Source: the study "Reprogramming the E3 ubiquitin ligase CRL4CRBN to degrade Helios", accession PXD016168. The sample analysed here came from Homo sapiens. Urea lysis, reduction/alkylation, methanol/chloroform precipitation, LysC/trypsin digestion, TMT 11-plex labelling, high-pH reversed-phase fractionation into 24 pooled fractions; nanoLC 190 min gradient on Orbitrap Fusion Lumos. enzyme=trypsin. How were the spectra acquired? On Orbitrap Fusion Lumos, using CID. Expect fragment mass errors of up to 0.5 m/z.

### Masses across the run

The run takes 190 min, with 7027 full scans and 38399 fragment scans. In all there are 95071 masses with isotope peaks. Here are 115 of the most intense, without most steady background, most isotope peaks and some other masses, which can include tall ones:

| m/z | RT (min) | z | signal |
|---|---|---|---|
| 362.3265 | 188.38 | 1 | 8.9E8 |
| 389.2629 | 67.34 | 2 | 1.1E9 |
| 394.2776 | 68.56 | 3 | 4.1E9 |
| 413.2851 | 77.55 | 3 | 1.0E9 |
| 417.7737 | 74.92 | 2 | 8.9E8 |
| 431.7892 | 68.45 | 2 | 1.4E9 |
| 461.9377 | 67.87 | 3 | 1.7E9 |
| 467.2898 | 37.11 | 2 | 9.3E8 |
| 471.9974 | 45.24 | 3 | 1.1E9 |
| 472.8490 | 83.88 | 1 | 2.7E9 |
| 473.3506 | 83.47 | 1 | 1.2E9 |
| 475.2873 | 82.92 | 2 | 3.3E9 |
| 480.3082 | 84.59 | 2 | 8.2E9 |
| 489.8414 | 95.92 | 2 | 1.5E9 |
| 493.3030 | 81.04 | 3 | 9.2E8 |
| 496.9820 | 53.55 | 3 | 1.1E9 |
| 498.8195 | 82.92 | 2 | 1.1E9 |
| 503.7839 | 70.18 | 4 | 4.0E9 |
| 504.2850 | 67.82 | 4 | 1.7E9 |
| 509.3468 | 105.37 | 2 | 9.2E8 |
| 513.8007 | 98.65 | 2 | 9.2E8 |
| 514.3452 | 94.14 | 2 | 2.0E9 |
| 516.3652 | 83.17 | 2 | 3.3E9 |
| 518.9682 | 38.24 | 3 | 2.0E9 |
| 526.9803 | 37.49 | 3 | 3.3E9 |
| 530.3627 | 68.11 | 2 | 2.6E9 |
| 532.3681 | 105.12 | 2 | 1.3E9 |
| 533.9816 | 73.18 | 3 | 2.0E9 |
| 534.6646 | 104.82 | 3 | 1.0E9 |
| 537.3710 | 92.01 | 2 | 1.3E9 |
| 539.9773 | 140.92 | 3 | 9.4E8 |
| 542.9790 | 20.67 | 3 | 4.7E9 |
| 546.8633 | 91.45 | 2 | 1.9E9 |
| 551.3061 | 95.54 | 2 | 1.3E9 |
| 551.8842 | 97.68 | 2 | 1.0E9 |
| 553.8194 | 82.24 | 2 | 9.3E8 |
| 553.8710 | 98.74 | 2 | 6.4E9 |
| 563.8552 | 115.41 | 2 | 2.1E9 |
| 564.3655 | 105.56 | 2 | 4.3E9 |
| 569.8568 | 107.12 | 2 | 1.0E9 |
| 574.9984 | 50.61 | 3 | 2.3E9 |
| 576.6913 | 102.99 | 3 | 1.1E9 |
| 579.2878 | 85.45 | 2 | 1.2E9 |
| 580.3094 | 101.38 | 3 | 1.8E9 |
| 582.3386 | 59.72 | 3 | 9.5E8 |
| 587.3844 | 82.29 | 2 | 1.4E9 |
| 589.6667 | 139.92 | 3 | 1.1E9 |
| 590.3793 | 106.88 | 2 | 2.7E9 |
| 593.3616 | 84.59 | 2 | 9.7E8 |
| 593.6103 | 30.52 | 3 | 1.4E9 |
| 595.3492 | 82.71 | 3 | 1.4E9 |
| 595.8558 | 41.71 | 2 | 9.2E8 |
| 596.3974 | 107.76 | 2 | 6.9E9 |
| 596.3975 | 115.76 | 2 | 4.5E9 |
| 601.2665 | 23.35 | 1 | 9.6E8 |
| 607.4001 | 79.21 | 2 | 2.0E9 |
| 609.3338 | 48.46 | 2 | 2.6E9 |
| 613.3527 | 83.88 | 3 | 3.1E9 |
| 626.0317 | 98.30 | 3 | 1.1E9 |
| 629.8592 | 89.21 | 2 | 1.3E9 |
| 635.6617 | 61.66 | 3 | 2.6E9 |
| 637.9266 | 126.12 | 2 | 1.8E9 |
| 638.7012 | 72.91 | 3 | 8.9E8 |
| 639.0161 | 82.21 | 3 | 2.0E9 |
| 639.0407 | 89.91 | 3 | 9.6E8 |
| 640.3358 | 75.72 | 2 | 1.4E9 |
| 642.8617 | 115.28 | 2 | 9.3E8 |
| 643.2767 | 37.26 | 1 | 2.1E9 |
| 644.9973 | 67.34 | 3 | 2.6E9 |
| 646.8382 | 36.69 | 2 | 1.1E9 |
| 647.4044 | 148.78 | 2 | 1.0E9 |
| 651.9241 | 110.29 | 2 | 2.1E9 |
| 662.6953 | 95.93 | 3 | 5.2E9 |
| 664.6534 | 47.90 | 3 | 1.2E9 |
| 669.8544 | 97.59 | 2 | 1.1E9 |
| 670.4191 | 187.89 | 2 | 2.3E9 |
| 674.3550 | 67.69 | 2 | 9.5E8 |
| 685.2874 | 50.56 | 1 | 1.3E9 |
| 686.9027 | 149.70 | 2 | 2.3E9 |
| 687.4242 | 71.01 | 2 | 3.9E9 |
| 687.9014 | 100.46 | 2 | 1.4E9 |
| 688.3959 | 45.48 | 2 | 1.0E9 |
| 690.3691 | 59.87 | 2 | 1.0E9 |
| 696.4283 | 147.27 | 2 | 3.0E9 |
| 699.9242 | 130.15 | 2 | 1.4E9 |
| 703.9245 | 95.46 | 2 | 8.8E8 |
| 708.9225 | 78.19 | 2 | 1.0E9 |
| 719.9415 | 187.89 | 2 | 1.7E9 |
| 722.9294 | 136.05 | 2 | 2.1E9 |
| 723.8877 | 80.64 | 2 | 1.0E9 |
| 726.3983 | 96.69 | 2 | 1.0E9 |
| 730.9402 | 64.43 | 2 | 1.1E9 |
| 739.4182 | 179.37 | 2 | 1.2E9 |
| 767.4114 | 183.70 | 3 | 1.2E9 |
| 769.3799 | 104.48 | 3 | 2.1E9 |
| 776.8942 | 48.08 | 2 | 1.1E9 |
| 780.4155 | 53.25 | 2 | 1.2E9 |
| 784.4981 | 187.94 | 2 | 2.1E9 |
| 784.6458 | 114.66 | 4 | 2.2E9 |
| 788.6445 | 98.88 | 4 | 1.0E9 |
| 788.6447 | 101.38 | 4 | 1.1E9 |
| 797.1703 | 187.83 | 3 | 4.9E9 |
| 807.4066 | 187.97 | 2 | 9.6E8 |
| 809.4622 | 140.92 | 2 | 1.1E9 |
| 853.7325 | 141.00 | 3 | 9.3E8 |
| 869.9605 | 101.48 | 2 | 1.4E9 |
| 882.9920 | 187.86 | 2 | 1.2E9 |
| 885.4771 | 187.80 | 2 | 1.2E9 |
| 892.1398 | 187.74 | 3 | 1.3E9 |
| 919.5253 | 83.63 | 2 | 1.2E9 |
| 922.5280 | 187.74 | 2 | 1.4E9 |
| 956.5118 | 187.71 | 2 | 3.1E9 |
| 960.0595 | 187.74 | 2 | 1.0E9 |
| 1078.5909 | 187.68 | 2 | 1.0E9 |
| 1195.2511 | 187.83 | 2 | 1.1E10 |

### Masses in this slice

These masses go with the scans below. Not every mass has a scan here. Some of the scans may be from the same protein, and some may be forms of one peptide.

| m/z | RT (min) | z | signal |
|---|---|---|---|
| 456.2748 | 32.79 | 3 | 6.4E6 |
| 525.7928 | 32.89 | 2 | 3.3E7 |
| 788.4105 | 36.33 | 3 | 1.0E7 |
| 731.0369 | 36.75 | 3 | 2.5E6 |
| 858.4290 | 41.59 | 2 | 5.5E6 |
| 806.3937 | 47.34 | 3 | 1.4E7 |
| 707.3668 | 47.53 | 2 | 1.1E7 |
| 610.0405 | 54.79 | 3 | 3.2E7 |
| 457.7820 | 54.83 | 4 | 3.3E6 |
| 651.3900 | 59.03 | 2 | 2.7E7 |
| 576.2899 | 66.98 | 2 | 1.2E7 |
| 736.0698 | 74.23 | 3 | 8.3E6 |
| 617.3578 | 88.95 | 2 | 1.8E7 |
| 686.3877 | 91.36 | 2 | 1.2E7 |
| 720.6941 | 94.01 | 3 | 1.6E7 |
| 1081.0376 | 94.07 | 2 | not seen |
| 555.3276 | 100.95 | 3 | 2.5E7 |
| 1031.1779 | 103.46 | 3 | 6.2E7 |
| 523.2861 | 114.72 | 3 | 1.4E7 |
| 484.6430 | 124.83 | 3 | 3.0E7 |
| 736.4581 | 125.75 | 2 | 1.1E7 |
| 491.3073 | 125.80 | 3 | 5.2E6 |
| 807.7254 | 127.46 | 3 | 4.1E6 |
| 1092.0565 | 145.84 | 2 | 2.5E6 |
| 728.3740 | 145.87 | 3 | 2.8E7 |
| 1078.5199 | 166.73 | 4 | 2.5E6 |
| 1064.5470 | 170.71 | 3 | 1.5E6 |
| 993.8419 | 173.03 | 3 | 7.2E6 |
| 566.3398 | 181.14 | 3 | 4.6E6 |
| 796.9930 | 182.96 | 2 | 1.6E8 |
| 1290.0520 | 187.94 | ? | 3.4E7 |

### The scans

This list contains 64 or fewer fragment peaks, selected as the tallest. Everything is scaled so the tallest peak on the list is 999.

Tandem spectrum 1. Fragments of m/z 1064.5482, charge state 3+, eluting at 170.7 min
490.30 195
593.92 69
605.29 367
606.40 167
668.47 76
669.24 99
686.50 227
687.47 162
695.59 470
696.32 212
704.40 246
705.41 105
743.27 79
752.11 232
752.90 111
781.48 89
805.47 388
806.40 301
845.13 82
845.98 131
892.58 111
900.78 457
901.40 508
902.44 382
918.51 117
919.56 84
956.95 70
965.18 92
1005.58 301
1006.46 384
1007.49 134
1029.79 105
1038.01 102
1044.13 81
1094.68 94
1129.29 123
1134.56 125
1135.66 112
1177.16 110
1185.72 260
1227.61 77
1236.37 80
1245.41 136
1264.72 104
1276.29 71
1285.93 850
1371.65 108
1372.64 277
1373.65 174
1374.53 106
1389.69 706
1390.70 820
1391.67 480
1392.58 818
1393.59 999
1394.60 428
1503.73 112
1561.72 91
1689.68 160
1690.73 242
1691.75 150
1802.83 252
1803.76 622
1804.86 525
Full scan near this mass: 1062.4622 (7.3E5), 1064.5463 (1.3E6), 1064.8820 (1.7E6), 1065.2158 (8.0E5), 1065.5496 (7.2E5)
Candidate: (+229.16)-LIDDYGVEEEPAELPEGTSLTVDNK(+229.16)
ID confidence: 0.99
Competing matches: none found
Interpreted peaks: 490.30 [y2], 605.29 [y3], 606.40 [y3+i], 668.47 [b4-H2O], 695.59 [y11²⁺], 704.40 [y4], 705.41 [y4+i], 752.11 [y12²⁺], 805.47 [y5], 900.78 [y15²⁺], 918.51 [y6], 919.56 [y6+i], 956.95 [y16-NH3²⁺], 965.18 [y16²⁺], 1005.58 [y7 or b7], 1029.79 [y17²⁺], 1134.56 [b8], 1135.66 [b8+i], 1371.65 [y11-H2O], 1372.64 [y11-NH3], 1373.65 [y11-NH3+i], 1389.69 [y11], 1392.58 [b10], 1689.68 [b13], 1802.83 [b14]

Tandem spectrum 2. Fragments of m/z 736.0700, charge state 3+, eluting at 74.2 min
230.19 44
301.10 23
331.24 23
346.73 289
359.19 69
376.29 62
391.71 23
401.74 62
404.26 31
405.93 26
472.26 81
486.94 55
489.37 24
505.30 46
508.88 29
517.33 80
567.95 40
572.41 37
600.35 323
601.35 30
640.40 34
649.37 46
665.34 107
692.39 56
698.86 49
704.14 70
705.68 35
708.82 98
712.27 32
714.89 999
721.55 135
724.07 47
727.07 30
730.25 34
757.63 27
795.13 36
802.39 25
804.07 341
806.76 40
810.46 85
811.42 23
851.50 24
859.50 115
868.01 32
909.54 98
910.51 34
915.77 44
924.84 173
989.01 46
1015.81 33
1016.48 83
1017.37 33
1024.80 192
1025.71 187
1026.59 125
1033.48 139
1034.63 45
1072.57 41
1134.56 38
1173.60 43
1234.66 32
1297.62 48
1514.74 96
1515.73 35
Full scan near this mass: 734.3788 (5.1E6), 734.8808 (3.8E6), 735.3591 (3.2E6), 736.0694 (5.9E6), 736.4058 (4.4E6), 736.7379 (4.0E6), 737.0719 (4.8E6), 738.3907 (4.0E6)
Candidate: (+229.16)-ELQPIVYTPEDC(+57.02)RK(+229.16)
ID confidence: 0.99
Competing matches: none found
Interpreted peaks: 331.24 [a1], 346.73 [y3²⁺], 376.29 [y1], 404.26 [y4²⁺], 472.26 [b2], 517.33 [y6²⁺], 567.95 [y7²⁺], 572.41 [a3], 600.35 [b3], 601.35 [b3+i], 640.40 [y8-H2O²⁺], 649.37 [y8²⁺], 692.39 [y3], 698.86 [y9²⁺], 804.07 [y11²⁺], 810.46 [b5], 811.42 [b5+i], 868.01 [y12²⁺], 909.54 [b6], 910.51 [b6+i], 924.84 [y13²⁺], 1016.48 [y6-NH3], 1017.37 [y6-NH3+i], 1033.48 [y6], 1034.63 [y6+i], 1072.57 [b7], 1134.56 [y7], 1173.60 [b8], 1297.62 [y8], 1514.74 [b11], 1515.73 [b11+i]

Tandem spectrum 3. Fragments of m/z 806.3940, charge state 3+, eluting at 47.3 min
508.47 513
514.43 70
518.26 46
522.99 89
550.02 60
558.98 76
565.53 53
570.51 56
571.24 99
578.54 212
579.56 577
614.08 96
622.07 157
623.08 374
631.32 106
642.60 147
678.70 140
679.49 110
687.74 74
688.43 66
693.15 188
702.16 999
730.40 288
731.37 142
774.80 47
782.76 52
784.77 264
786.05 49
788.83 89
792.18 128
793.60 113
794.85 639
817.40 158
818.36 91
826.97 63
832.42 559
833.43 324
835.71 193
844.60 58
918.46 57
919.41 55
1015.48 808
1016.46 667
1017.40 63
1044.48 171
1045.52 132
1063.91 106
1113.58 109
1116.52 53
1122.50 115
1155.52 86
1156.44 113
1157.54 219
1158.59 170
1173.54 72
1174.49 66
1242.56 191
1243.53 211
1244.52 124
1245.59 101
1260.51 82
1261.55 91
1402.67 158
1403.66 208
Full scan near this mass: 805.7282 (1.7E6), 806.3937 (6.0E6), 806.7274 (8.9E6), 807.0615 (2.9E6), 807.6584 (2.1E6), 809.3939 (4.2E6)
Candidate: (+229.16)-SLSNSNPDISGTPTSPDDEVR
ID confidence: 0.99
Competing matches: none found
Interpreted peaks: 508.47 [y9²⁺], 518.26 [y4], 558.98 [y10²⁺], 579.56 [b9²⁺], 623.08 [b10²⁺], 631.32 [b4], 702.16 [b12²⁺], 730.40 [y6], 731.37 [y6+i], 793.60 [y15²⁺], 817.40 [y7], 818.36 [y7+i], 832.42 [b6], 833.43 [b6+i], 844.60 [b15²⁺], 918.46 [y8], 1015.48 [y9], 1016.46 [y9+i], 1044.48 [b8], 1045.52 [b8+i], 1116.52 [y10], 1122.50 [b20²⁺], 1155.52 [y11-H2O], 1157.54 [b9], 1158.59 [b9+i], 1173.54 [y11], 1174.49 [y11+i], 1242.56 [y12-H2O], 1243.53 [y12-NH3], 1260.51 [y12], 1402.67 [b12]

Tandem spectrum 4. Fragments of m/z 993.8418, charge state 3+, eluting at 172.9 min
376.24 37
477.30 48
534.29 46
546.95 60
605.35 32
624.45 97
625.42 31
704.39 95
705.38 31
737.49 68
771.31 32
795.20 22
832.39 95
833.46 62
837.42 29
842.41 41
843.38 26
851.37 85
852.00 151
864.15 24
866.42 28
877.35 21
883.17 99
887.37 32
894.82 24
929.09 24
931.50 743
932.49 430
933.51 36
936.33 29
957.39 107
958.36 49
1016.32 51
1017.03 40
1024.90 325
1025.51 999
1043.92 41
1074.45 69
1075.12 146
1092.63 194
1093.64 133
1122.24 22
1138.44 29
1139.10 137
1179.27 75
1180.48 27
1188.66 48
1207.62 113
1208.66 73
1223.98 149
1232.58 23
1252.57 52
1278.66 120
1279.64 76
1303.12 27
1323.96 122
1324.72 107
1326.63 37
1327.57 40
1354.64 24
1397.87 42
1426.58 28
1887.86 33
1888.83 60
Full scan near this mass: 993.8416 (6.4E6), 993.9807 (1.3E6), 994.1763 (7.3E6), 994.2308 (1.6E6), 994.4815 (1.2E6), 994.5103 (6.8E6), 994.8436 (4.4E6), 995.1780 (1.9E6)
Candidate: (+42.01)-AHSPVAVQVPGM(+15.99)QNNIADPEELFTK(+229.16)
ID confidence: 0.99
Competing matches: none found
Interpreted peaks: 376.24 [y1], 477.30 [y2], 534.29 [b5], 546.95 [y7²⁺], 605.35 [b6], 624.45 [y3], 625.42 [y3+i], 704.39 [b7], 705.38 [b7+i], 737.49 [y4], 832.39 [b8], 833.46 [b8+i], 842.41 [b16-H2O²⁺], 851.37 [b16²⁺], 931.50 [b9], 932.49 [b9+i], 1025.51 [y16²⁺], 1092.63 [y7], 1093.64 [y7+i], 1122.24 [b21²⁺], 1207.62 [y8], 1208.66 [y8+i], 1223.98 [y20²⁺], 1232.58 [b12], 1252.57 [b23²⁺], 1278.66 [y9], 1279.64 [y9+i], 1303.12 [b24²⁺], 1887.86 [b18]

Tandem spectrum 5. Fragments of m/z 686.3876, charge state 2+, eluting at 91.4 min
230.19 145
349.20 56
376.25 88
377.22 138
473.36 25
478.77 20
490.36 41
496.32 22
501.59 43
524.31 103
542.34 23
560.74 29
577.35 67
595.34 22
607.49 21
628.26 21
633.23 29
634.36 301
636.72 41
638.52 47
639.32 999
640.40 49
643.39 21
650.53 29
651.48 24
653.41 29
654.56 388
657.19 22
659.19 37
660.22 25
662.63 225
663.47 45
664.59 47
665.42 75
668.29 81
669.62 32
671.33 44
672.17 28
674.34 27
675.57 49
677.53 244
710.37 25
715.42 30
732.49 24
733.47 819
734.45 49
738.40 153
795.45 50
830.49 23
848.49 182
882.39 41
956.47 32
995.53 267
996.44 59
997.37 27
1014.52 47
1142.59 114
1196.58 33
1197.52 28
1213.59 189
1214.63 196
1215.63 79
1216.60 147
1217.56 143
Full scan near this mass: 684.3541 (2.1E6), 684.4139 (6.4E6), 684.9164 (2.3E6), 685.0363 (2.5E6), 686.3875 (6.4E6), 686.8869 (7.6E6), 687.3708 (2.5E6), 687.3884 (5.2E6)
Candidate: (+229.16)-FFDVGSNK(+229.16)
ID confidence: 0.99
Competing matches: none found
Interpreted peaks: 349.20 [a1], 376.25 [y1], 377.22 [b1], 473.36 [y2-NH3], 490.36 [y2], 496.32 [a2], 524.31 [b2], 577.35 [y3], 634.36 [y4], 639.32 [b3], 640.40 [b3+i], 677.53 [precursor-H2O²⁺], 710.37 [a4], 715.42 [y5-H2O], 733.47 [y5], 734.45 [y5+i], 738.40 [b4], 795.45 [b5], 830.49 [y6-H2O], 848.49 [y6], 882.39 [b6], 995.53 [y7]

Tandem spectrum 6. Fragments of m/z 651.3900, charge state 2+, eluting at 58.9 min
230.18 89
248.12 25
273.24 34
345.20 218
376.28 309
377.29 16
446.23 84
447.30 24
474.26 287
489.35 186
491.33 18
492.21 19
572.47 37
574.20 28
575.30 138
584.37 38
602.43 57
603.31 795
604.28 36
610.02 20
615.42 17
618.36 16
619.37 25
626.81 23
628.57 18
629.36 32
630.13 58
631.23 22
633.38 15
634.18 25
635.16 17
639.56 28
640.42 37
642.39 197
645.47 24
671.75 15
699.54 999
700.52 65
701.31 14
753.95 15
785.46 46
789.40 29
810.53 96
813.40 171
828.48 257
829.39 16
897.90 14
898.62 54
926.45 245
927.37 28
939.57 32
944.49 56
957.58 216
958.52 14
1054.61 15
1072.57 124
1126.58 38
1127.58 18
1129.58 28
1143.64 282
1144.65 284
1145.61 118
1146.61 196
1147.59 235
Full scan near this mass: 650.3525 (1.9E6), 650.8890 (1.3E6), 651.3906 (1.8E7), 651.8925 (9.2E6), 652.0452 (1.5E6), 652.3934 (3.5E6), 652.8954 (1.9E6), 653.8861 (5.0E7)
Candidate: (+229.16)-DEEPLLK(+229.16)
ID confidence: 0.99
Competing matches: none found
Interpreted peaks: 345.20 [b1], 376.28 [y1], 377.29 [y1+i], 446.23 [a2], 474.26 [b2], 489.35 [y2], 575.30 [a3], 584.37 [y3-H2O], 602.43 [y3], 603.31 [b3], 604.28 [b3+i], 642.39 [precursor-H2O²⁺], 699.54 [y4], 700.52 [y4+i], 785.46 [a5], 810.53 [y5-H2O], 813.40 [b5], 828.48 [y5], 829.39 [y5+i], 926.45 [b6], 927.37 [b6+i], 939.57 [y6-H2O], 957.58 [y6], 958.52 [y6+i]

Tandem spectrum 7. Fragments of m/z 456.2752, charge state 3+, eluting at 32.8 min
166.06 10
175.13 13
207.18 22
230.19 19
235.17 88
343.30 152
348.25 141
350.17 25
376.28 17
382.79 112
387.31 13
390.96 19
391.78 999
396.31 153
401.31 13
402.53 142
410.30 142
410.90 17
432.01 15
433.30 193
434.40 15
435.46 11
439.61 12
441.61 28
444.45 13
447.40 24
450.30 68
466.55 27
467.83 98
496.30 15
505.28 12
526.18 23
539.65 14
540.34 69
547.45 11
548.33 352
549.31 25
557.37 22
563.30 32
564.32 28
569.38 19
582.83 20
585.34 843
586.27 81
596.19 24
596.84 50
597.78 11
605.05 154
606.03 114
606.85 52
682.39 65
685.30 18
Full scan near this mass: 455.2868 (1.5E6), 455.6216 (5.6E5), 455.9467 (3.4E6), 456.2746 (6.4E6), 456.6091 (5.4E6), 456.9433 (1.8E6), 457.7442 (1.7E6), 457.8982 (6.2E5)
Candidate: (+229.16)-ILEPHN(+0.98)GK(+229.16)
ID confidence: 0.99
Competing matches: none found
Interpreted peaks: 343.30 [b1], 391.78 [y5²⁺], 410.30 [b5²⁺], 433.30 [y2], 434.40 [y2+i], 447.40 [y6-H2O²⁺], 450.30 [precursor-H2O³⁺], 467.83 [b6²⁺], 548.33 [y3], 549.31 [y3+i], 557.37 [a3], 585.34 [b3], 586.27 [b3+i], 682.39 [b4]

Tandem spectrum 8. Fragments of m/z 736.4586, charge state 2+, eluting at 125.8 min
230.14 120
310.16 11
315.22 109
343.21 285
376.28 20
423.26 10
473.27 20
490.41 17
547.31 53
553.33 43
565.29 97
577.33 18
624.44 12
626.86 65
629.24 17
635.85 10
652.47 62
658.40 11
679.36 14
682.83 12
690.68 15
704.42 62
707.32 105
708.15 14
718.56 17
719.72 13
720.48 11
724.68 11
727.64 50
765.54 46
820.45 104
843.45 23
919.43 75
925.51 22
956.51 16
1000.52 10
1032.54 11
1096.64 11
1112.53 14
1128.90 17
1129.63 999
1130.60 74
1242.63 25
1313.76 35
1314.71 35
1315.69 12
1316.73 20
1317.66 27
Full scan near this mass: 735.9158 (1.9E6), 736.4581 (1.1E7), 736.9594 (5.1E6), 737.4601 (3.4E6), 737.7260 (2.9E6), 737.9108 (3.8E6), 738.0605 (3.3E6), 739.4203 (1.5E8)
Candidate: (+229.16)-IPIVLC(+57.02)GNK(+229.16)
ID confidence: 0.99
Competing matches: none found
Interpreted peaks: 315.22 [a1], 343.21 [b1], 376.28 [y1], 547.31 [y3], 553.33 [b3], 565.29 [y8²⁺], 652.47 [b4], 707.32 [y4], 708.15 [y4+i], 727.64 [precursor-H2O²⁺], 765.54 [b5], 820.45 [y5], 919.43 [y6], 925.51 [b6], 1096.64 [b8], 1129.63 [y8], 1130.60 [y8+i]

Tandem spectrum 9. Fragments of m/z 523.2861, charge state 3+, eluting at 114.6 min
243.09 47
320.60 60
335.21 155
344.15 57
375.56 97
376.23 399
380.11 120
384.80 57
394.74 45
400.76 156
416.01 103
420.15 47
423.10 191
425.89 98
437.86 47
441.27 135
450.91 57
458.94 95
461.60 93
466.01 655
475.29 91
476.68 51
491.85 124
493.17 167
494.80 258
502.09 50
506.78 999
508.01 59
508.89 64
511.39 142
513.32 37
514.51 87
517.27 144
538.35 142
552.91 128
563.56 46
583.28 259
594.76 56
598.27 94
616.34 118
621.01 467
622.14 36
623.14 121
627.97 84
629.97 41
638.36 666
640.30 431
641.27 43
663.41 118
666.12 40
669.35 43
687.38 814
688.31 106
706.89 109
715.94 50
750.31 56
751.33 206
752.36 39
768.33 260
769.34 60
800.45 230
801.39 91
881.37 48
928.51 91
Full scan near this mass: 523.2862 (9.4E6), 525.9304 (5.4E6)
Candidate: (+229.16)-DIGTAIQFLHSH
ID confidence: 0.99
Competing matches: none found
Interpreted peaks: 243.09 [y2], 320.60 [y5²⁺], 380.11 [y3], 384.80 [y6²⁺], 400.76 [b6²⁺], 441.27 [y7²⁺], 476.68 [y8²⁺], 493.17 [y4], 517.27 [precursor-H2O³⁺], 538.35 [b8²⁺], 594.76 [b9²⁺], 598.27 [b4-H2O], 616.34 [b4], 640.30 [y5], 641.27 [y5+i], 663.41 [b10²⁺], 669.35 [b5-H2O], 687.38 [b5], 688.31 [b5+i], 706.89 [b11²⁺], 750.31 [y6-H2O], 751.33 [y6-NH3], 752.36 [y6-NH3+i], 768.33 [y6], 769.34 [y6+i], 800.45 [b6], 801.39 [b6+i], 881.37 [y7], 928.51 [b7]

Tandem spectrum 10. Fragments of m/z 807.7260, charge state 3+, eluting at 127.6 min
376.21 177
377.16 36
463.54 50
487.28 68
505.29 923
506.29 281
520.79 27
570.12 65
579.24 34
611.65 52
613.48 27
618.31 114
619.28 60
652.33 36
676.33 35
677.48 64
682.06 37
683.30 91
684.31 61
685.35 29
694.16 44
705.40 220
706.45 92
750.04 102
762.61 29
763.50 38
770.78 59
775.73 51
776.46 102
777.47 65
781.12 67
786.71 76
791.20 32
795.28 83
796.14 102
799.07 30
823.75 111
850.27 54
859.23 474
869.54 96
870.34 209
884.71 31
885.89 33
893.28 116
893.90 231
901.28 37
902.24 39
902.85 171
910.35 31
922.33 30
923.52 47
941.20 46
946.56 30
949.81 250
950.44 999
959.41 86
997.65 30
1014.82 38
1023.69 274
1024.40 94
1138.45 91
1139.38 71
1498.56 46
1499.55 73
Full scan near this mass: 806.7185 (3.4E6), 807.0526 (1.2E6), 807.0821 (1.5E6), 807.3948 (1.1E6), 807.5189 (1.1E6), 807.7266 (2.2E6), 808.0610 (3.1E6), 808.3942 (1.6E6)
Candidate: (+229.16)-ANS(+79.97)GGVDLDSSGEFASIEK(+229.16)
ID confidence: 0.90
Competing matches: none found
Interpreted peaks: 376.21 [y1], 377.16 [y1+i], 487.28 [y2-H2O], 505.29 [y2], 506.29 [y2+i], 520.79 [b9-H3PO4²⁺], 613.48 [b10²⁺], 618.31 [y3], 619.28 [y3+i], 676.33 [b12-H2O²⁺], 705.40 [y4], 706.45 [y4+i], 750.04 [b13²⁺], 776.46 [y5], 777.47 [y5+i], 795.28 [b6], 823.75 [b14²⁺], 859.23 [b15²⁺], 893.28 [b7-NH3 or b16-H2O²⁺], 902.85 [b16²⁺], 910.35 [b7], 923.52 [y6], 949.81 [b17-H2O²⁺], 959.41 [b17²⁺], 1023.69 [b18²⁺], 1138.45 [b9], 1139.38 [b9+i], 1498.56 [b13]

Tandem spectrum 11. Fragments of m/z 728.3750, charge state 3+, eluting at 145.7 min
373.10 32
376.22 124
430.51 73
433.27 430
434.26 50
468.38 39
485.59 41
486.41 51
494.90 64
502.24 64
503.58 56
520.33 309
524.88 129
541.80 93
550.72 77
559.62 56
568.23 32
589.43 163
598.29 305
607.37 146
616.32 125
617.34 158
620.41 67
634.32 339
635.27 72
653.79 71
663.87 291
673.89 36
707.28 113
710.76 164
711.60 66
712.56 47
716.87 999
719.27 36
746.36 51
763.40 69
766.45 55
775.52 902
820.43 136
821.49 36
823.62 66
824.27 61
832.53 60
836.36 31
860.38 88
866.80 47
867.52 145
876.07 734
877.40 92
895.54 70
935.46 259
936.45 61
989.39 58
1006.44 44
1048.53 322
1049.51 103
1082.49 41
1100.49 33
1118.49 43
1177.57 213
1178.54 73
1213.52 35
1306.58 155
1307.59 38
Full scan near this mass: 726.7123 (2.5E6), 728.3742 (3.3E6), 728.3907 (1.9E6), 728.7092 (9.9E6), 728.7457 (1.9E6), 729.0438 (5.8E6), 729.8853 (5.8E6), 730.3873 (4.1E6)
Candidate: (+229.16)-IC(+57.02)GFLDIEENENSGK(+229.16)
ID confidence: 0.99
Competing matches: none found
Interpreted peaks: 376.22 [y1], 433.27 [y2], 434.26 [y2+i], 502.24 [y3-H2O], 520.33 [y3], 524.88 [b7²⁺], 568.23 [y8²⁺], 589.43 [b8²⁺], 617.34 [y4-NH3], 634.32 [y4], 635.27 [y4+i], 653.79 [b9²⁺], 707.28 [b4], 710.76 [b10²⁺], 746.36 [y5-NH3], 763.40 [y5], 766.45 [b11-H2O²⁺], 775.52 [b11²⁺], 820.43 [b5], 821.49 [b5+i], 860.38 [y6-NH3], 876.07 [b13²⁺], 877.40 [y6], 935.46 [b6], 936.45 [b6+i], 989.39 [y7-NH3], 1006.44 [y7], 1048.53 [b7], 1049.51 [b7+i], 1118.49 [y8-NH3], 1177.57 [b8], 1178.54 [b8+i], 1306.58 [b9], 1307.59 [b9+i]

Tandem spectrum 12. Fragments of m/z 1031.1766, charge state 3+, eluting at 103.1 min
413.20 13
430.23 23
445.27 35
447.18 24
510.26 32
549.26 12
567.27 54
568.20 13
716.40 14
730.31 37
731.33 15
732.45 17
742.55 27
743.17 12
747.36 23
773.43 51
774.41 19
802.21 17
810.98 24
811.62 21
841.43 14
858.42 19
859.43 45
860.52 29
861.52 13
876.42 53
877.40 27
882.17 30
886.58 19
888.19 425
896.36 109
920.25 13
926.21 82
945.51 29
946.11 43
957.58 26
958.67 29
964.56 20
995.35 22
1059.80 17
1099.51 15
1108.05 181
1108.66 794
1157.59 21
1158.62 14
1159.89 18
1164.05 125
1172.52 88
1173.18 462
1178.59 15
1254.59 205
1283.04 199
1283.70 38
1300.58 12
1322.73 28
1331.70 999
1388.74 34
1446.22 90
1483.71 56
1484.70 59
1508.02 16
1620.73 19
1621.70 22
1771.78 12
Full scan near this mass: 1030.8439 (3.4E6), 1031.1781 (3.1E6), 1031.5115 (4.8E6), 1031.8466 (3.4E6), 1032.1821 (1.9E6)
Candidate: not identified

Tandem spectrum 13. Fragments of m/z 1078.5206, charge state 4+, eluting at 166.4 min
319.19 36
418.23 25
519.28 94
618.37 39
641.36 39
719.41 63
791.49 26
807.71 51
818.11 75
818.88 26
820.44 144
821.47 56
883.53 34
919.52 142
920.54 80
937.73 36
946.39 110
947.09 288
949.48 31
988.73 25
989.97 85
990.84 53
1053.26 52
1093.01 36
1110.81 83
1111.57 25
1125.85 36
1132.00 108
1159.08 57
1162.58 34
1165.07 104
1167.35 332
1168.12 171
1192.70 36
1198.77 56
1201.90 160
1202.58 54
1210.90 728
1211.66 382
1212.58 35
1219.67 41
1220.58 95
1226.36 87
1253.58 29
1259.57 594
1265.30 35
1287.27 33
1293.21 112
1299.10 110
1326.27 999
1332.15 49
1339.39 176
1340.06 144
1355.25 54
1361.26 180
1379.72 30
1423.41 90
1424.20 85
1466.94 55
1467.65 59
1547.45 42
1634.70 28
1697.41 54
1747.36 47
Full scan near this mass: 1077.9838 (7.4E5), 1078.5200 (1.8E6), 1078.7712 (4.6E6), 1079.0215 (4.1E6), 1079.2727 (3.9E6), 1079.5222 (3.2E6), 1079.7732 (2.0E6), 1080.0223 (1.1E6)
Candidate: (+229.16)-TYFPGPPGDGHPEPSPLEDLSPC(+57.02)PASC(+57.02)GSGVVTTVTVSGR
ID confidence: 0.98
Competing matches: none found
Interpreted peaks: 319.19 [y3], 418.23 [y4], 519.28 [y5], 618.37 [y6], 641.36 [b3], 719.41 [y7], 791.49 [b13²⁺], 818.11 [y17²⁺], 820.44 [y8], 821.47 [y8+i], 883.53 [b15²⁺], 919.52 [y9], 920.54 [y9+i], 946.39 [y19²⁺], 988.73 [b17²⁺], 989.97 [y20²⁺], 1053.26 [b18²⁺], 1110.81 [b19²⁺], 1162.58 [y12], 1167.35 [b20²⁺], 1210.90 [b21²⁺], 1219.67 [y13], 1259.57 [b22²⁺], 1339.39 [b23²⁺], 1379.72 [y14], 1423.41 [b25²⁺], 1547.45 [y30²⁺], 1634.70 [y17]

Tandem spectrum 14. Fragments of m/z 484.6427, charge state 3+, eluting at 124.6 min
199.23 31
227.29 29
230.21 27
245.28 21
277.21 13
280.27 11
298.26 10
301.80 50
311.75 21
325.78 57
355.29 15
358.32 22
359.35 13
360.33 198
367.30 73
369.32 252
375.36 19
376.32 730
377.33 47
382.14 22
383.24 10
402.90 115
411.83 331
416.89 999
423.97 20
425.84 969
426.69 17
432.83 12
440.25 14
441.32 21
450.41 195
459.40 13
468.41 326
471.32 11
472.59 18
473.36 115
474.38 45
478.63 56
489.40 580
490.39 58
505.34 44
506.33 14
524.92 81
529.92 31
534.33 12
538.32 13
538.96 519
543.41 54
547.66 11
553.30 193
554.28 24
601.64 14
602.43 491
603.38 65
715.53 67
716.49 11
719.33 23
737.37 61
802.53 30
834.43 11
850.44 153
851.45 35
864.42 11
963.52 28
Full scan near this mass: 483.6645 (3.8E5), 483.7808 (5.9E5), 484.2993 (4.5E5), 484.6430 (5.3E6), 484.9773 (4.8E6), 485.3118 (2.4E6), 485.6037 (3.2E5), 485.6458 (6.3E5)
Candidate: (+229.16)-HWPSILLK(+229.16)
ID confidence: 0.99
Competing matches: none found
Interpreted peaks: 245.28 [y2²⁺], 301.80 [y3²⁺], 325.78 [b3²⁺], 360.33 [b4-H2O²⁺], 367.30 [b1], 369.32 [b4²⁺], 376.32 [y1], 377.33 [y1+i], 416.89 [b5-H2O²⁺], 425.84 [b5²⁺], 441.32 [y6-H2O²⁺], 450.41 [y6²⁺], 473.36 [b6-H2O²⁺], 489.40 [y2], 490.39 [y2+i], 529.92 [b7-H2O²⁺], 538.96 [b7²⁺], 543.41 [y7²⁺], 553.30 [b2], 554.28 [b2+i], 602.43 [y3], 603.38 [y3+i], 715.53 [y4], 716.49 [y4+i], 719.33 [b4-H2O], 737.37 [b4], 802.53 [y5], 850.44 [b5], 851.45 [b5+i], 963.52 [b6]

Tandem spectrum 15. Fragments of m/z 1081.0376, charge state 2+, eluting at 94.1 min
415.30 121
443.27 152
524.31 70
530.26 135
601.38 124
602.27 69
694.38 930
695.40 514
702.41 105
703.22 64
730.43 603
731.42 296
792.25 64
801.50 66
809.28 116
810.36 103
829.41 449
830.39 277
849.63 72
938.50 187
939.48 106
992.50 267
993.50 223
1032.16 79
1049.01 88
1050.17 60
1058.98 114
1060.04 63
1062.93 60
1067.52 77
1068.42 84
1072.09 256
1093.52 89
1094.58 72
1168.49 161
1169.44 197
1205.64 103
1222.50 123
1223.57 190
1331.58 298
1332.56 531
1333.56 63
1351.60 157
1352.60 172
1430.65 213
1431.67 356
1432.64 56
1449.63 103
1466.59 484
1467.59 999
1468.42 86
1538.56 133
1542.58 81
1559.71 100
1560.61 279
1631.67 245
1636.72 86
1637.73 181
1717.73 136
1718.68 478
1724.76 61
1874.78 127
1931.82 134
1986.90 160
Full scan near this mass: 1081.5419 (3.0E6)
Candidate: (+229.16)-GGVSAEVYTEEDAVSYVR selected as M+1
ID confidence: 0.99
Competing matches: none found
Interpreted peaks: 415.30 [a3], 443.27 [b3], 524.31 [y4], 530.26 [b4], 601.38 [b5], 694.38 [y6], 695.40 [y6+i], 702.41 [a6], 730.43 [b6], 731.42 [b6+i], 792.25 [y7-NH3], 801.50 [a7], 809.28 [y7], 829.41 [b7], 830.39 [b7+i], 938.50 [y8], 939.48 [y8+i], 992.50 [b8], 1067.52 [y9], 1093.52 [b9], 1094.58 [b9+i], 1168.49 [y10], 1222.50 [b10], 1331.58 [y11], 1351.60 [b11], 1430.65 [y12], 1466.59 [b12], 1542.58 [y13-NH3], 1559.71 [y13], 1636.72 [b14], 1717.73 [y15]

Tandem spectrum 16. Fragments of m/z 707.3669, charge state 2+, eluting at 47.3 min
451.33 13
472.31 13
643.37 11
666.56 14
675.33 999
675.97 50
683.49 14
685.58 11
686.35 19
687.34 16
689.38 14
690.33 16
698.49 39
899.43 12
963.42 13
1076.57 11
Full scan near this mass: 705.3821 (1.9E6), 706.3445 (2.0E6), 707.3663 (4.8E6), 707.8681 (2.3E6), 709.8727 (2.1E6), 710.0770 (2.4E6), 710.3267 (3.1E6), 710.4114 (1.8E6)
Candidate: (+229.16)-LENTM(+15.99)ELYR
ID confidence: 0.90
Competing matches: none found
Interpreted peaks: 698.49 [precursor-H2O²⁺], 1076.57 [b7]

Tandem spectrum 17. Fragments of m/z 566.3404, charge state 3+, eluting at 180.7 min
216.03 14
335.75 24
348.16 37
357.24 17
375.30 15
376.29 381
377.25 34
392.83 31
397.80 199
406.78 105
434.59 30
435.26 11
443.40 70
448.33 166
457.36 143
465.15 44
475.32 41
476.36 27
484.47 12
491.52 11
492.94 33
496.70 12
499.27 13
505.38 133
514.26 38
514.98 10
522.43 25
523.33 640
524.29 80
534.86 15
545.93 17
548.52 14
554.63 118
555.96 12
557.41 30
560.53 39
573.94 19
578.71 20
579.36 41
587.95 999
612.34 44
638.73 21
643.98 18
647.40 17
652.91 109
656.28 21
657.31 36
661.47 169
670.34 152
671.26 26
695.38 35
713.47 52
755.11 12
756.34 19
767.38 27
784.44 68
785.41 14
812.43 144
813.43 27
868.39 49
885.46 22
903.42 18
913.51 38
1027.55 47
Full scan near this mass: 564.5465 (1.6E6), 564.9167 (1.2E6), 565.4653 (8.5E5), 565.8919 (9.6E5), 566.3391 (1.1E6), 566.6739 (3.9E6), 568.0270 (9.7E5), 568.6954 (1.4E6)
Candidate: (+229.16)-PATLTVTNFFK(+229.16)
ID confidence: 0.99
Competing matches: none found
Interpreted peaks: 335.75 [y3²⁺], 348.16 [b5-H2O²⁺], 376.29 [y1], 377.25 [y1+i], 392.83 [y4²⁺], 397.80 [b6-H2O²⁺], 406.78 [b6²⁺], 443.40 [y5²⁺], 448.33 [b7-H2O²⁺], 457.36 [b7²⁺], 492.94 [y6²⁺], 505.38 [b8-H2O²⁺ or y2-H2O], 514.26 [b8²⁺], 523.33 [y2], 524.29 [y2+i], 587.95 [b9²⁺], 612.34 [b4], 661.47 [b10²⁺], 670.34 [y3], 671.26 [y3+i], 695.38 [b5-H2O], 713.47 [b5], 767.38 [y4-NH3], 784.44 [y4], 785.41 [y4+i], 812.43 [b6], 813.43 [b6+i], 868.39 [y5-NH3], 885.46 [y5], 913.51 [b7], 1027.55 [b8]

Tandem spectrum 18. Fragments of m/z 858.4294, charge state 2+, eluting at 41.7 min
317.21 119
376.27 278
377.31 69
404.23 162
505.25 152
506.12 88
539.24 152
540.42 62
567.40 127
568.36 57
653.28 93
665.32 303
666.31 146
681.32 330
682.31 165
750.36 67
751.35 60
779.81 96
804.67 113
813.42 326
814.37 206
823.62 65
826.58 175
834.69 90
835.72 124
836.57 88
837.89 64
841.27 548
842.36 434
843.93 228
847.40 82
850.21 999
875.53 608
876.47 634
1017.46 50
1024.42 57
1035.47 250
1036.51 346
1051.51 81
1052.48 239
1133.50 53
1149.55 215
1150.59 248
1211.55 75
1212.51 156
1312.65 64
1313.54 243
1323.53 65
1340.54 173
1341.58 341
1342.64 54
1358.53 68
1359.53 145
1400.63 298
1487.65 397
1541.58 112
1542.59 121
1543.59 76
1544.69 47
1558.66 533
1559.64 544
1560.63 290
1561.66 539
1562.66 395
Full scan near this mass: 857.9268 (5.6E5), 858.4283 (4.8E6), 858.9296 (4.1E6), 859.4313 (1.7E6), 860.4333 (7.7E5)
Candidate: (+229.16)-SSYNC(+57.02)PLC(+57.02)EK(+229.16)
ID confidence: 0.99
Competing matches: none found
Interpreted peaks: 317.21 [b1], 376.27 [y1 or a2], 404.23 [b2], 505.25 [y2], 539.24 [a3], 567.40 [b3], 568.36 [b3+i], 653.28 [a4], 665.32 [y3], 666.31 [y3+i], 681.32 [b4], 682.31 [b4+i], 841.27 [b5], 850.21 [precursor-NH3²⁺], 875.53 [y5], 1017.46 [y6-H2O], 1035.47 [y6], 1051.51 [b7], 1149.55 [y7], 1211.55 [b8], 1312.65 [y8], 1323.53 [b9-NH3], 1340.54 [b9]

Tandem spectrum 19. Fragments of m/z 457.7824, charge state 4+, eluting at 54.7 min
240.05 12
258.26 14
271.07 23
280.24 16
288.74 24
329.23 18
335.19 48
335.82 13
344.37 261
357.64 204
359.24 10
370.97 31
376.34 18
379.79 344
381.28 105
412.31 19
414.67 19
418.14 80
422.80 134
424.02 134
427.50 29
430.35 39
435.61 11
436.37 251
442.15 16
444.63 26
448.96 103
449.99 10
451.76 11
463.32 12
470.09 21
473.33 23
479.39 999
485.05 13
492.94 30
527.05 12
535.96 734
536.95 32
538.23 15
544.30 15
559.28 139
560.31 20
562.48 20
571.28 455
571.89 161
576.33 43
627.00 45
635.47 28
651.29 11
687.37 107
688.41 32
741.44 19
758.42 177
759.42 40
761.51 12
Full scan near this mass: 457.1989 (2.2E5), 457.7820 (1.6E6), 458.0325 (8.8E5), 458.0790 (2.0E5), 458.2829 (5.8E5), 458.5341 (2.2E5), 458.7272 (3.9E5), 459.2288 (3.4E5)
Candidate: (+229.16)-VTEQALLRPQSK(+229.16)
ID confidence: 0.99
Competing matches: none found
Interpreted peaks: 344.37 [b4²⁺], 357.64 [y7³⁺], 379.79 [b5²⁺], 381.28 [y8³⁺], 422.80 [y5²⁺], 424.02 [y9³⁺], 430.35 [b2], 436.37 [b6²⁺], 479.39 [y6²⁺], 492.94 [b7²⁺], 535.96 [y7²⁺], 559.28 [b3], 560.31 [b3+i], 571.28 [y8²⁺ or b8²⁺], 635.47 [y9²⁺], 687.37 [b4], 758.42 [b5], 759.42 [b5+i]

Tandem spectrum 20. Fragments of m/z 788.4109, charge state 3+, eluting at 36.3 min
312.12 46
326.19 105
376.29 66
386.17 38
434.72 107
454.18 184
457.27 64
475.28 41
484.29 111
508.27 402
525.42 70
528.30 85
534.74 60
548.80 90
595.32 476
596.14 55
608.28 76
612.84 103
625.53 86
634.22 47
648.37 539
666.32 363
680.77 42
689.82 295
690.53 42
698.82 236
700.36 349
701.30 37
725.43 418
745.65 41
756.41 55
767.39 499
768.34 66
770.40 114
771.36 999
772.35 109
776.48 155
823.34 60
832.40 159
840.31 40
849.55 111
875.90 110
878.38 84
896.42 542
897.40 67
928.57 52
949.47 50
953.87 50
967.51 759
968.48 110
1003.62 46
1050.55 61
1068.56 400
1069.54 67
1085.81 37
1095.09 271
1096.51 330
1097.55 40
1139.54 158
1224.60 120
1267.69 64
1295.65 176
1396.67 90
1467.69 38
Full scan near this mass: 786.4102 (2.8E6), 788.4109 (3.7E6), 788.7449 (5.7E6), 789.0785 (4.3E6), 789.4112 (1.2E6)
Candidate: (+229.16)-QVAGDAPVEQATAETASPVHR
ID confidence: 0.99
Competing matches: none found
Interpreted peaks: 312.12 [y2], 434.72 [b7²⁺], 457.27 [b2], 484.29 [y9²⁺ or b8²⁺], 508.27 [y4], 528.30 [b3], 534.74 [y10²⁺], 548.80 [b9²⁺], 595.32 [y5], 596.14 [y5+i], 612.84 [b10²⁺ or y18³⁺], 625.53 [y12-H2O²⁺], 634.22 [y12²⁺], 648.37 [b11²⁺], 666.32 [y6], 689.82 [b12-H2O²⁺ or y13-H2O²⁺], 698.82 [y13²⁺ or b12²⁺], 700.36 [b5], 701.30 [b5+i], 725.43 [b13-H2O²⁺], 767.39 [y7], 768.34 [y7+i], 771.36 [b6], 772.35 [b6+i], 823.34 [y16-H2O²⁺], 832.40 [y16²⁺], 849.55 [b15²⁺], 875.90 [b16-H2O²⁺], 878.38 [y8-H2O], 896.42 [y8], 897.40 [y8+i], 928.57 [b17²⁺], 953.87 [y19²⁺], 967.51 [y9 or b8], 1003.62 [y20²⁺], 1050.55 [y10-H2O], 1068.56 [y10], 1069.54 [y10+i], 1095.09 [b20²⁺], 1096.51 [b9], 1097.55 [b9+i], 1139.54 [y11], 1224.60 [b10], 1267.69 [y12], 1295.65 [b11], 1396.67 [y13 or b12], 1467.69 [b13]

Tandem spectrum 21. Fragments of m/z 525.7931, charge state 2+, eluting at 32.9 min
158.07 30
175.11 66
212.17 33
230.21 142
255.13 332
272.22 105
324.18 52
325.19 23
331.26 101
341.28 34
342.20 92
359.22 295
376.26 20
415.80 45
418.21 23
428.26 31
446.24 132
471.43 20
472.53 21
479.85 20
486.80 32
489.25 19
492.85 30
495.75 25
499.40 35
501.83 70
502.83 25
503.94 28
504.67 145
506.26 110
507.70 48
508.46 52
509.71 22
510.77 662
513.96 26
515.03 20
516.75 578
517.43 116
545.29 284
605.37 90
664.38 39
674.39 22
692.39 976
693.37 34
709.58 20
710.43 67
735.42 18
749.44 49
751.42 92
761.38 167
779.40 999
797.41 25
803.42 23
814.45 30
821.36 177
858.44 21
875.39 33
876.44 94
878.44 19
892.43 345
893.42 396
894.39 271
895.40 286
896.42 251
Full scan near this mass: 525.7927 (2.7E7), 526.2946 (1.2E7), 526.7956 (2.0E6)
Candidate: (+229.16)-ESVFSPR
ID confidence: 0.99
Competing matches: none found
Interpreted peaks: 158.07 [y1-NH3], 175.11 [y1], 255.13 [y2-NH3], 272.22 [y2], 331.26 [a1], 341.28 [y3-H2O], 342.20 [y3-NH3], 359.22 [y3 or b1], 418.21 [a2], 428.26 [b2-H2O], 446.24 [b2], 489.25 [y4-NH3], 506.26 [y4], 516.75 [precursor-H2O²⁺], 545.29 [b3], 605.37 [y5], 664.38 [a4], 692.39 [y6], 693.37 [y6+i], 751.42 [a5], 761.38 [b5-H2O], 779.40 [b5], 858.44 [b6-H2O], 876.44 [b6]

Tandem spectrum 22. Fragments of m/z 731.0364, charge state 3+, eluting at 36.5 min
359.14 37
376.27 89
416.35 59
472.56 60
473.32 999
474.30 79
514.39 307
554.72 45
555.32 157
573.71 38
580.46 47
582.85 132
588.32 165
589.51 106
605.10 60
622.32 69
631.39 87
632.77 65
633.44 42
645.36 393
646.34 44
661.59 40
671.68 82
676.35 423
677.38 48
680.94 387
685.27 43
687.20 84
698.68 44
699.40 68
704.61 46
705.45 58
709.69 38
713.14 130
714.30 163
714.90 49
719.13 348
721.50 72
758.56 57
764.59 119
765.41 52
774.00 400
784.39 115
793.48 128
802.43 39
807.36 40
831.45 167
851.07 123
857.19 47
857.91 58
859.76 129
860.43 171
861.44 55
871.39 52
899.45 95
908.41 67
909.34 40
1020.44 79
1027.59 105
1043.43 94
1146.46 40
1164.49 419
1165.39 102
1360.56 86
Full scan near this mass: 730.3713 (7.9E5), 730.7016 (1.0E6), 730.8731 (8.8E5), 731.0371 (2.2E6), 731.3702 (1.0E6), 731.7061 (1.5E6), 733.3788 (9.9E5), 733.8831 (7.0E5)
Candidate: (+229.16)-TESEPSC(+57.02)GSPVVSGDPK(+229.16)
ID confidence: 0.99
Competing matches: none found
Interpreted peaks: 376.27 [y1], 416.35 [y6²⁺], 473.32 [y2], 474.30 [y2+i], 514.39 [y8²⁺], 573.71 [b9-H2O²⁺], 582.85 [b9²⁺], 588.32 [y3], 622.32 [b10-H2O²⁺], 631.39 [b10²⁺], 645.36 [y4], 646.34 [y4+i], 676.35 [b4], 677.38 [b4+i], 680.94 [b11²⁺], 714.30 [y5-H2O], 721.50 [b12-H2O²⁺], 758.56 [y13²⁺], 774.00 [b13²⁺], 793.48 [b14-H2O²⁺], 802.43 [b14²⁺], 831.45 [y6], 851.07 [b15-H2O²⁺], 859.76 [b15²⁺], 860.43 [b6], 861.44 [b6+i], 899.45 [b16-H2O²⁺], 908.41 [b16²⁺], 1020.44 [b7], 1027.59 [y8], 1146.46 [b9-H2O], 1164.49 [b9], 1165.39 [b9+i], 1360.56 [b11]

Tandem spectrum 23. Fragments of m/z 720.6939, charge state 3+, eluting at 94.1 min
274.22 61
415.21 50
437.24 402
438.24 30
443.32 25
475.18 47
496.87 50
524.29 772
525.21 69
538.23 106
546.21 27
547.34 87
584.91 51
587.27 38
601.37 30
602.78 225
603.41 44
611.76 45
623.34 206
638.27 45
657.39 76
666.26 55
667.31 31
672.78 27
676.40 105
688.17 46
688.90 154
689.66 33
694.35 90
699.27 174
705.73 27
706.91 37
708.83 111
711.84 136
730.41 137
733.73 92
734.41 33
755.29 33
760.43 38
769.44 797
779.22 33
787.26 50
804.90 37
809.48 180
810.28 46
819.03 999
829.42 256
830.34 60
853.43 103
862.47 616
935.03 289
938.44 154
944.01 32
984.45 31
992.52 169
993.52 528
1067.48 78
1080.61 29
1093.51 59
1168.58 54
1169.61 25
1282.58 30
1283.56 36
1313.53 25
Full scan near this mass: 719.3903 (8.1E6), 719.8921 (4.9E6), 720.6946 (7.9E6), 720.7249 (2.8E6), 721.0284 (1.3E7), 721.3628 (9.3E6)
Candidate: (+229.16)-GGVSAEVYTEEDAVSYVR
ID confidence: 0.99
Competing matches: none found
Interpreted peaks: 274.22 [y2], 437.24 [y3], 438.24 [y3+i], 443.32 [b3], 524.29 [y4], 538.23 [b9-H2O²⁺], 547.34 [b9²⁺], 584.91 [y10²⁺], 601.37 [b5], 602.78 [b10-H2O²⁺], 611.76 [b10²⁺], 623.34 [y5], 666.26 [y11²⁺], 676.40 [b11²⁺ or y6-H2O], 694.35 [y6], 730.41 [b6], 733.73 [b12²⁺], 760.43 [b13-H2O²⁺], 769.44 [b13²⁺], 809.48 [y7], 810.28 [y7+i], 819.03 [b14²⁺], 829.42 [b7], 830.34 [b7+i], 853.43 [b15-H2O²⁺], 862.47 [b15²⁺], 935.03 [b16-H2O²⁺], 938.44 [y8], 944.01 [b16²⁺], 984.45 [b17-H2O²⁺], 992.52 [b8], 993.52 [b17²⁺], 1067.48 [y9], 1093.51 [b9], 1168.58 [y10], 1169.61 [y10+i]

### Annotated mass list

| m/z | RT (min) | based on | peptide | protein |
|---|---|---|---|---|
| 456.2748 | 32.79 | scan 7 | (+229.16)-ILEPHN(+0.98)GK(+229.16) | PTPN1 |
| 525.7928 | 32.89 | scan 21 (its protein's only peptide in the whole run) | (+229.16)-ESVFSPR | LAMP3 (rests on one peptide) |
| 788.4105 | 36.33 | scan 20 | (+229.16)-QVAGDAPVEQATAETASPVHR | RREB1 |
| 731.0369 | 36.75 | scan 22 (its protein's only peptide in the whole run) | (+229.16)-TESEPSC(+57.02)GSPVVSGDPK(+229.16) | FOXN3 (rests on one peptide) |
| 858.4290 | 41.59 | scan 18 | (+229.16)-SSYNC(+57.02)PLC(+57.02)EK(+229.16) | RREB1 |
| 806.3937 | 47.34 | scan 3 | (+229.16)-SLSNSNPDISGTPTSPDDEVR | DOCK7 |
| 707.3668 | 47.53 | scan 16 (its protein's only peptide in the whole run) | (+229.16)-LENTM(+15.99)ELYR | PPIP5K2 (rests on one peptide) |
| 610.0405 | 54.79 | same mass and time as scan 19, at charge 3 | (+229.16)-VTEQALLRPQSK(+229.16) | PLEKHA1 |
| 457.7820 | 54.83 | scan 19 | (+229.16)-VTEQALLRPQSK(+229.16) | PLEKHA1 |
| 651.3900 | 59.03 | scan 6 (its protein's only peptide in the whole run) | (+229.16)-DEEPLLK(+229.16) | GRAP (rests on one peptide) |
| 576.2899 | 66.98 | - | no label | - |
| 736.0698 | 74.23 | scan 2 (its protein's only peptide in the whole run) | (+229.16)-ELQPIVYTPEDC(+57.02)RK(+229.16) | KIF18A (rests on one peptide) |
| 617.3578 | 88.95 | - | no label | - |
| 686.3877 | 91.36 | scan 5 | (+229.16)-FFDVGSNK(+229.16) | PURA |
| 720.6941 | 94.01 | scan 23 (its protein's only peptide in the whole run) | (+229.16)-GGVSAEVYTEEDAVSYVR | PRKAR1B (rests on one peptide) |
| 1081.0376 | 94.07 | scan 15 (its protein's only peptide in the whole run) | (+229.16)-GGVSAEVYTEEDAVSYVR selected as M+1 | PRKAR1B (rests on one peptide) |
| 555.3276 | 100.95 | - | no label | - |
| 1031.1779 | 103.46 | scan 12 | no label | - |
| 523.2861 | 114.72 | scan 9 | (+229.16)-DIGTAIQFLHSH | MAPKAPK3 |
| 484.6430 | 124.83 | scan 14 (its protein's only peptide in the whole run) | (+229.16)-HWPSILLK(+229.16) | TRPT1 (rests on one peptide) |
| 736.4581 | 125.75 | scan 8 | (+229.16)-IPIVLC(+57.02)GNK(+229.16) | RAN |
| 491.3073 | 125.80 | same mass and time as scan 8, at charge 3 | (+229.16)-IPIVLC(+57.02)GNK(+229.16) | RAN |
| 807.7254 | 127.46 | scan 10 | (+229.16)-ANS(+79.97)GGVDLDSSGEFASIEK(+229.16) | RREB1 |
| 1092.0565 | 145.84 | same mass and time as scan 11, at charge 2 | (+229.16)-IC(+57.02)GFLDIEENENSGK(+229.16) | PLEKHA1 |
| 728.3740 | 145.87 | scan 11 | (+229.16)-IC(+57.02)GFLDIEENENSGK(+229.16) | PLEKHA1 |
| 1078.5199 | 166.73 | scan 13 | (+229.16)-TYFPGPPGDGHPEPSPLEDLSPC(+57.02)PASC(+57.02)GSGVVTTVTVSGR | DIDO1 |
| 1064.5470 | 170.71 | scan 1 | (+229.16)-LIDDYGVEEEPAELPEGTSLTVDNK(+229.16) | PURA |
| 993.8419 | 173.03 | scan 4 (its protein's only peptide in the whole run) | (+42.01)-AHSPVAVQVPGM(+15.99)QNNIADPEELFTK(+229.16) | STK26 (rests on one peptide) |
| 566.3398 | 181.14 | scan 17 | (+229.16)-PATLTVTNFFK(+229.16) | DOCK7 (or a close relative) |
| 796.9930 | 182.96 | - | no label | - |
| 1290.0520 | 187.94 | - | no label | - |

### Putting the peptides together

- Scans 1 and 5: 2 peptides of Transcriptional activator protein Pur-alpha (PURA, Q00577). These scans cover residues 205-229 and 232-239 of its 322 residues.
- Scans 3 and 17: 2 peptides of Dedicator of cytokinesis protein 7 (DOCK7, Q96N67). These scans cover residues 464-474 and 896-916 of its 2140 residues. 1 of the peptides could also come from a close relative.
- Scans 10, 18 and 20: 3 peptides of Ras-responsive element-binding protein 1 (RREB1, Q92766). These scans cover residues 64-73, 1165-1183 and 1304-1324 of its 1687 residues.
- Scans 11 and 19: 2 peptides of Pleckstrin homology domain-containing family A member 1 (PLEKHA1, Q9HB21). These scans cover residues 10-24 and 370-381 of its 404 residues.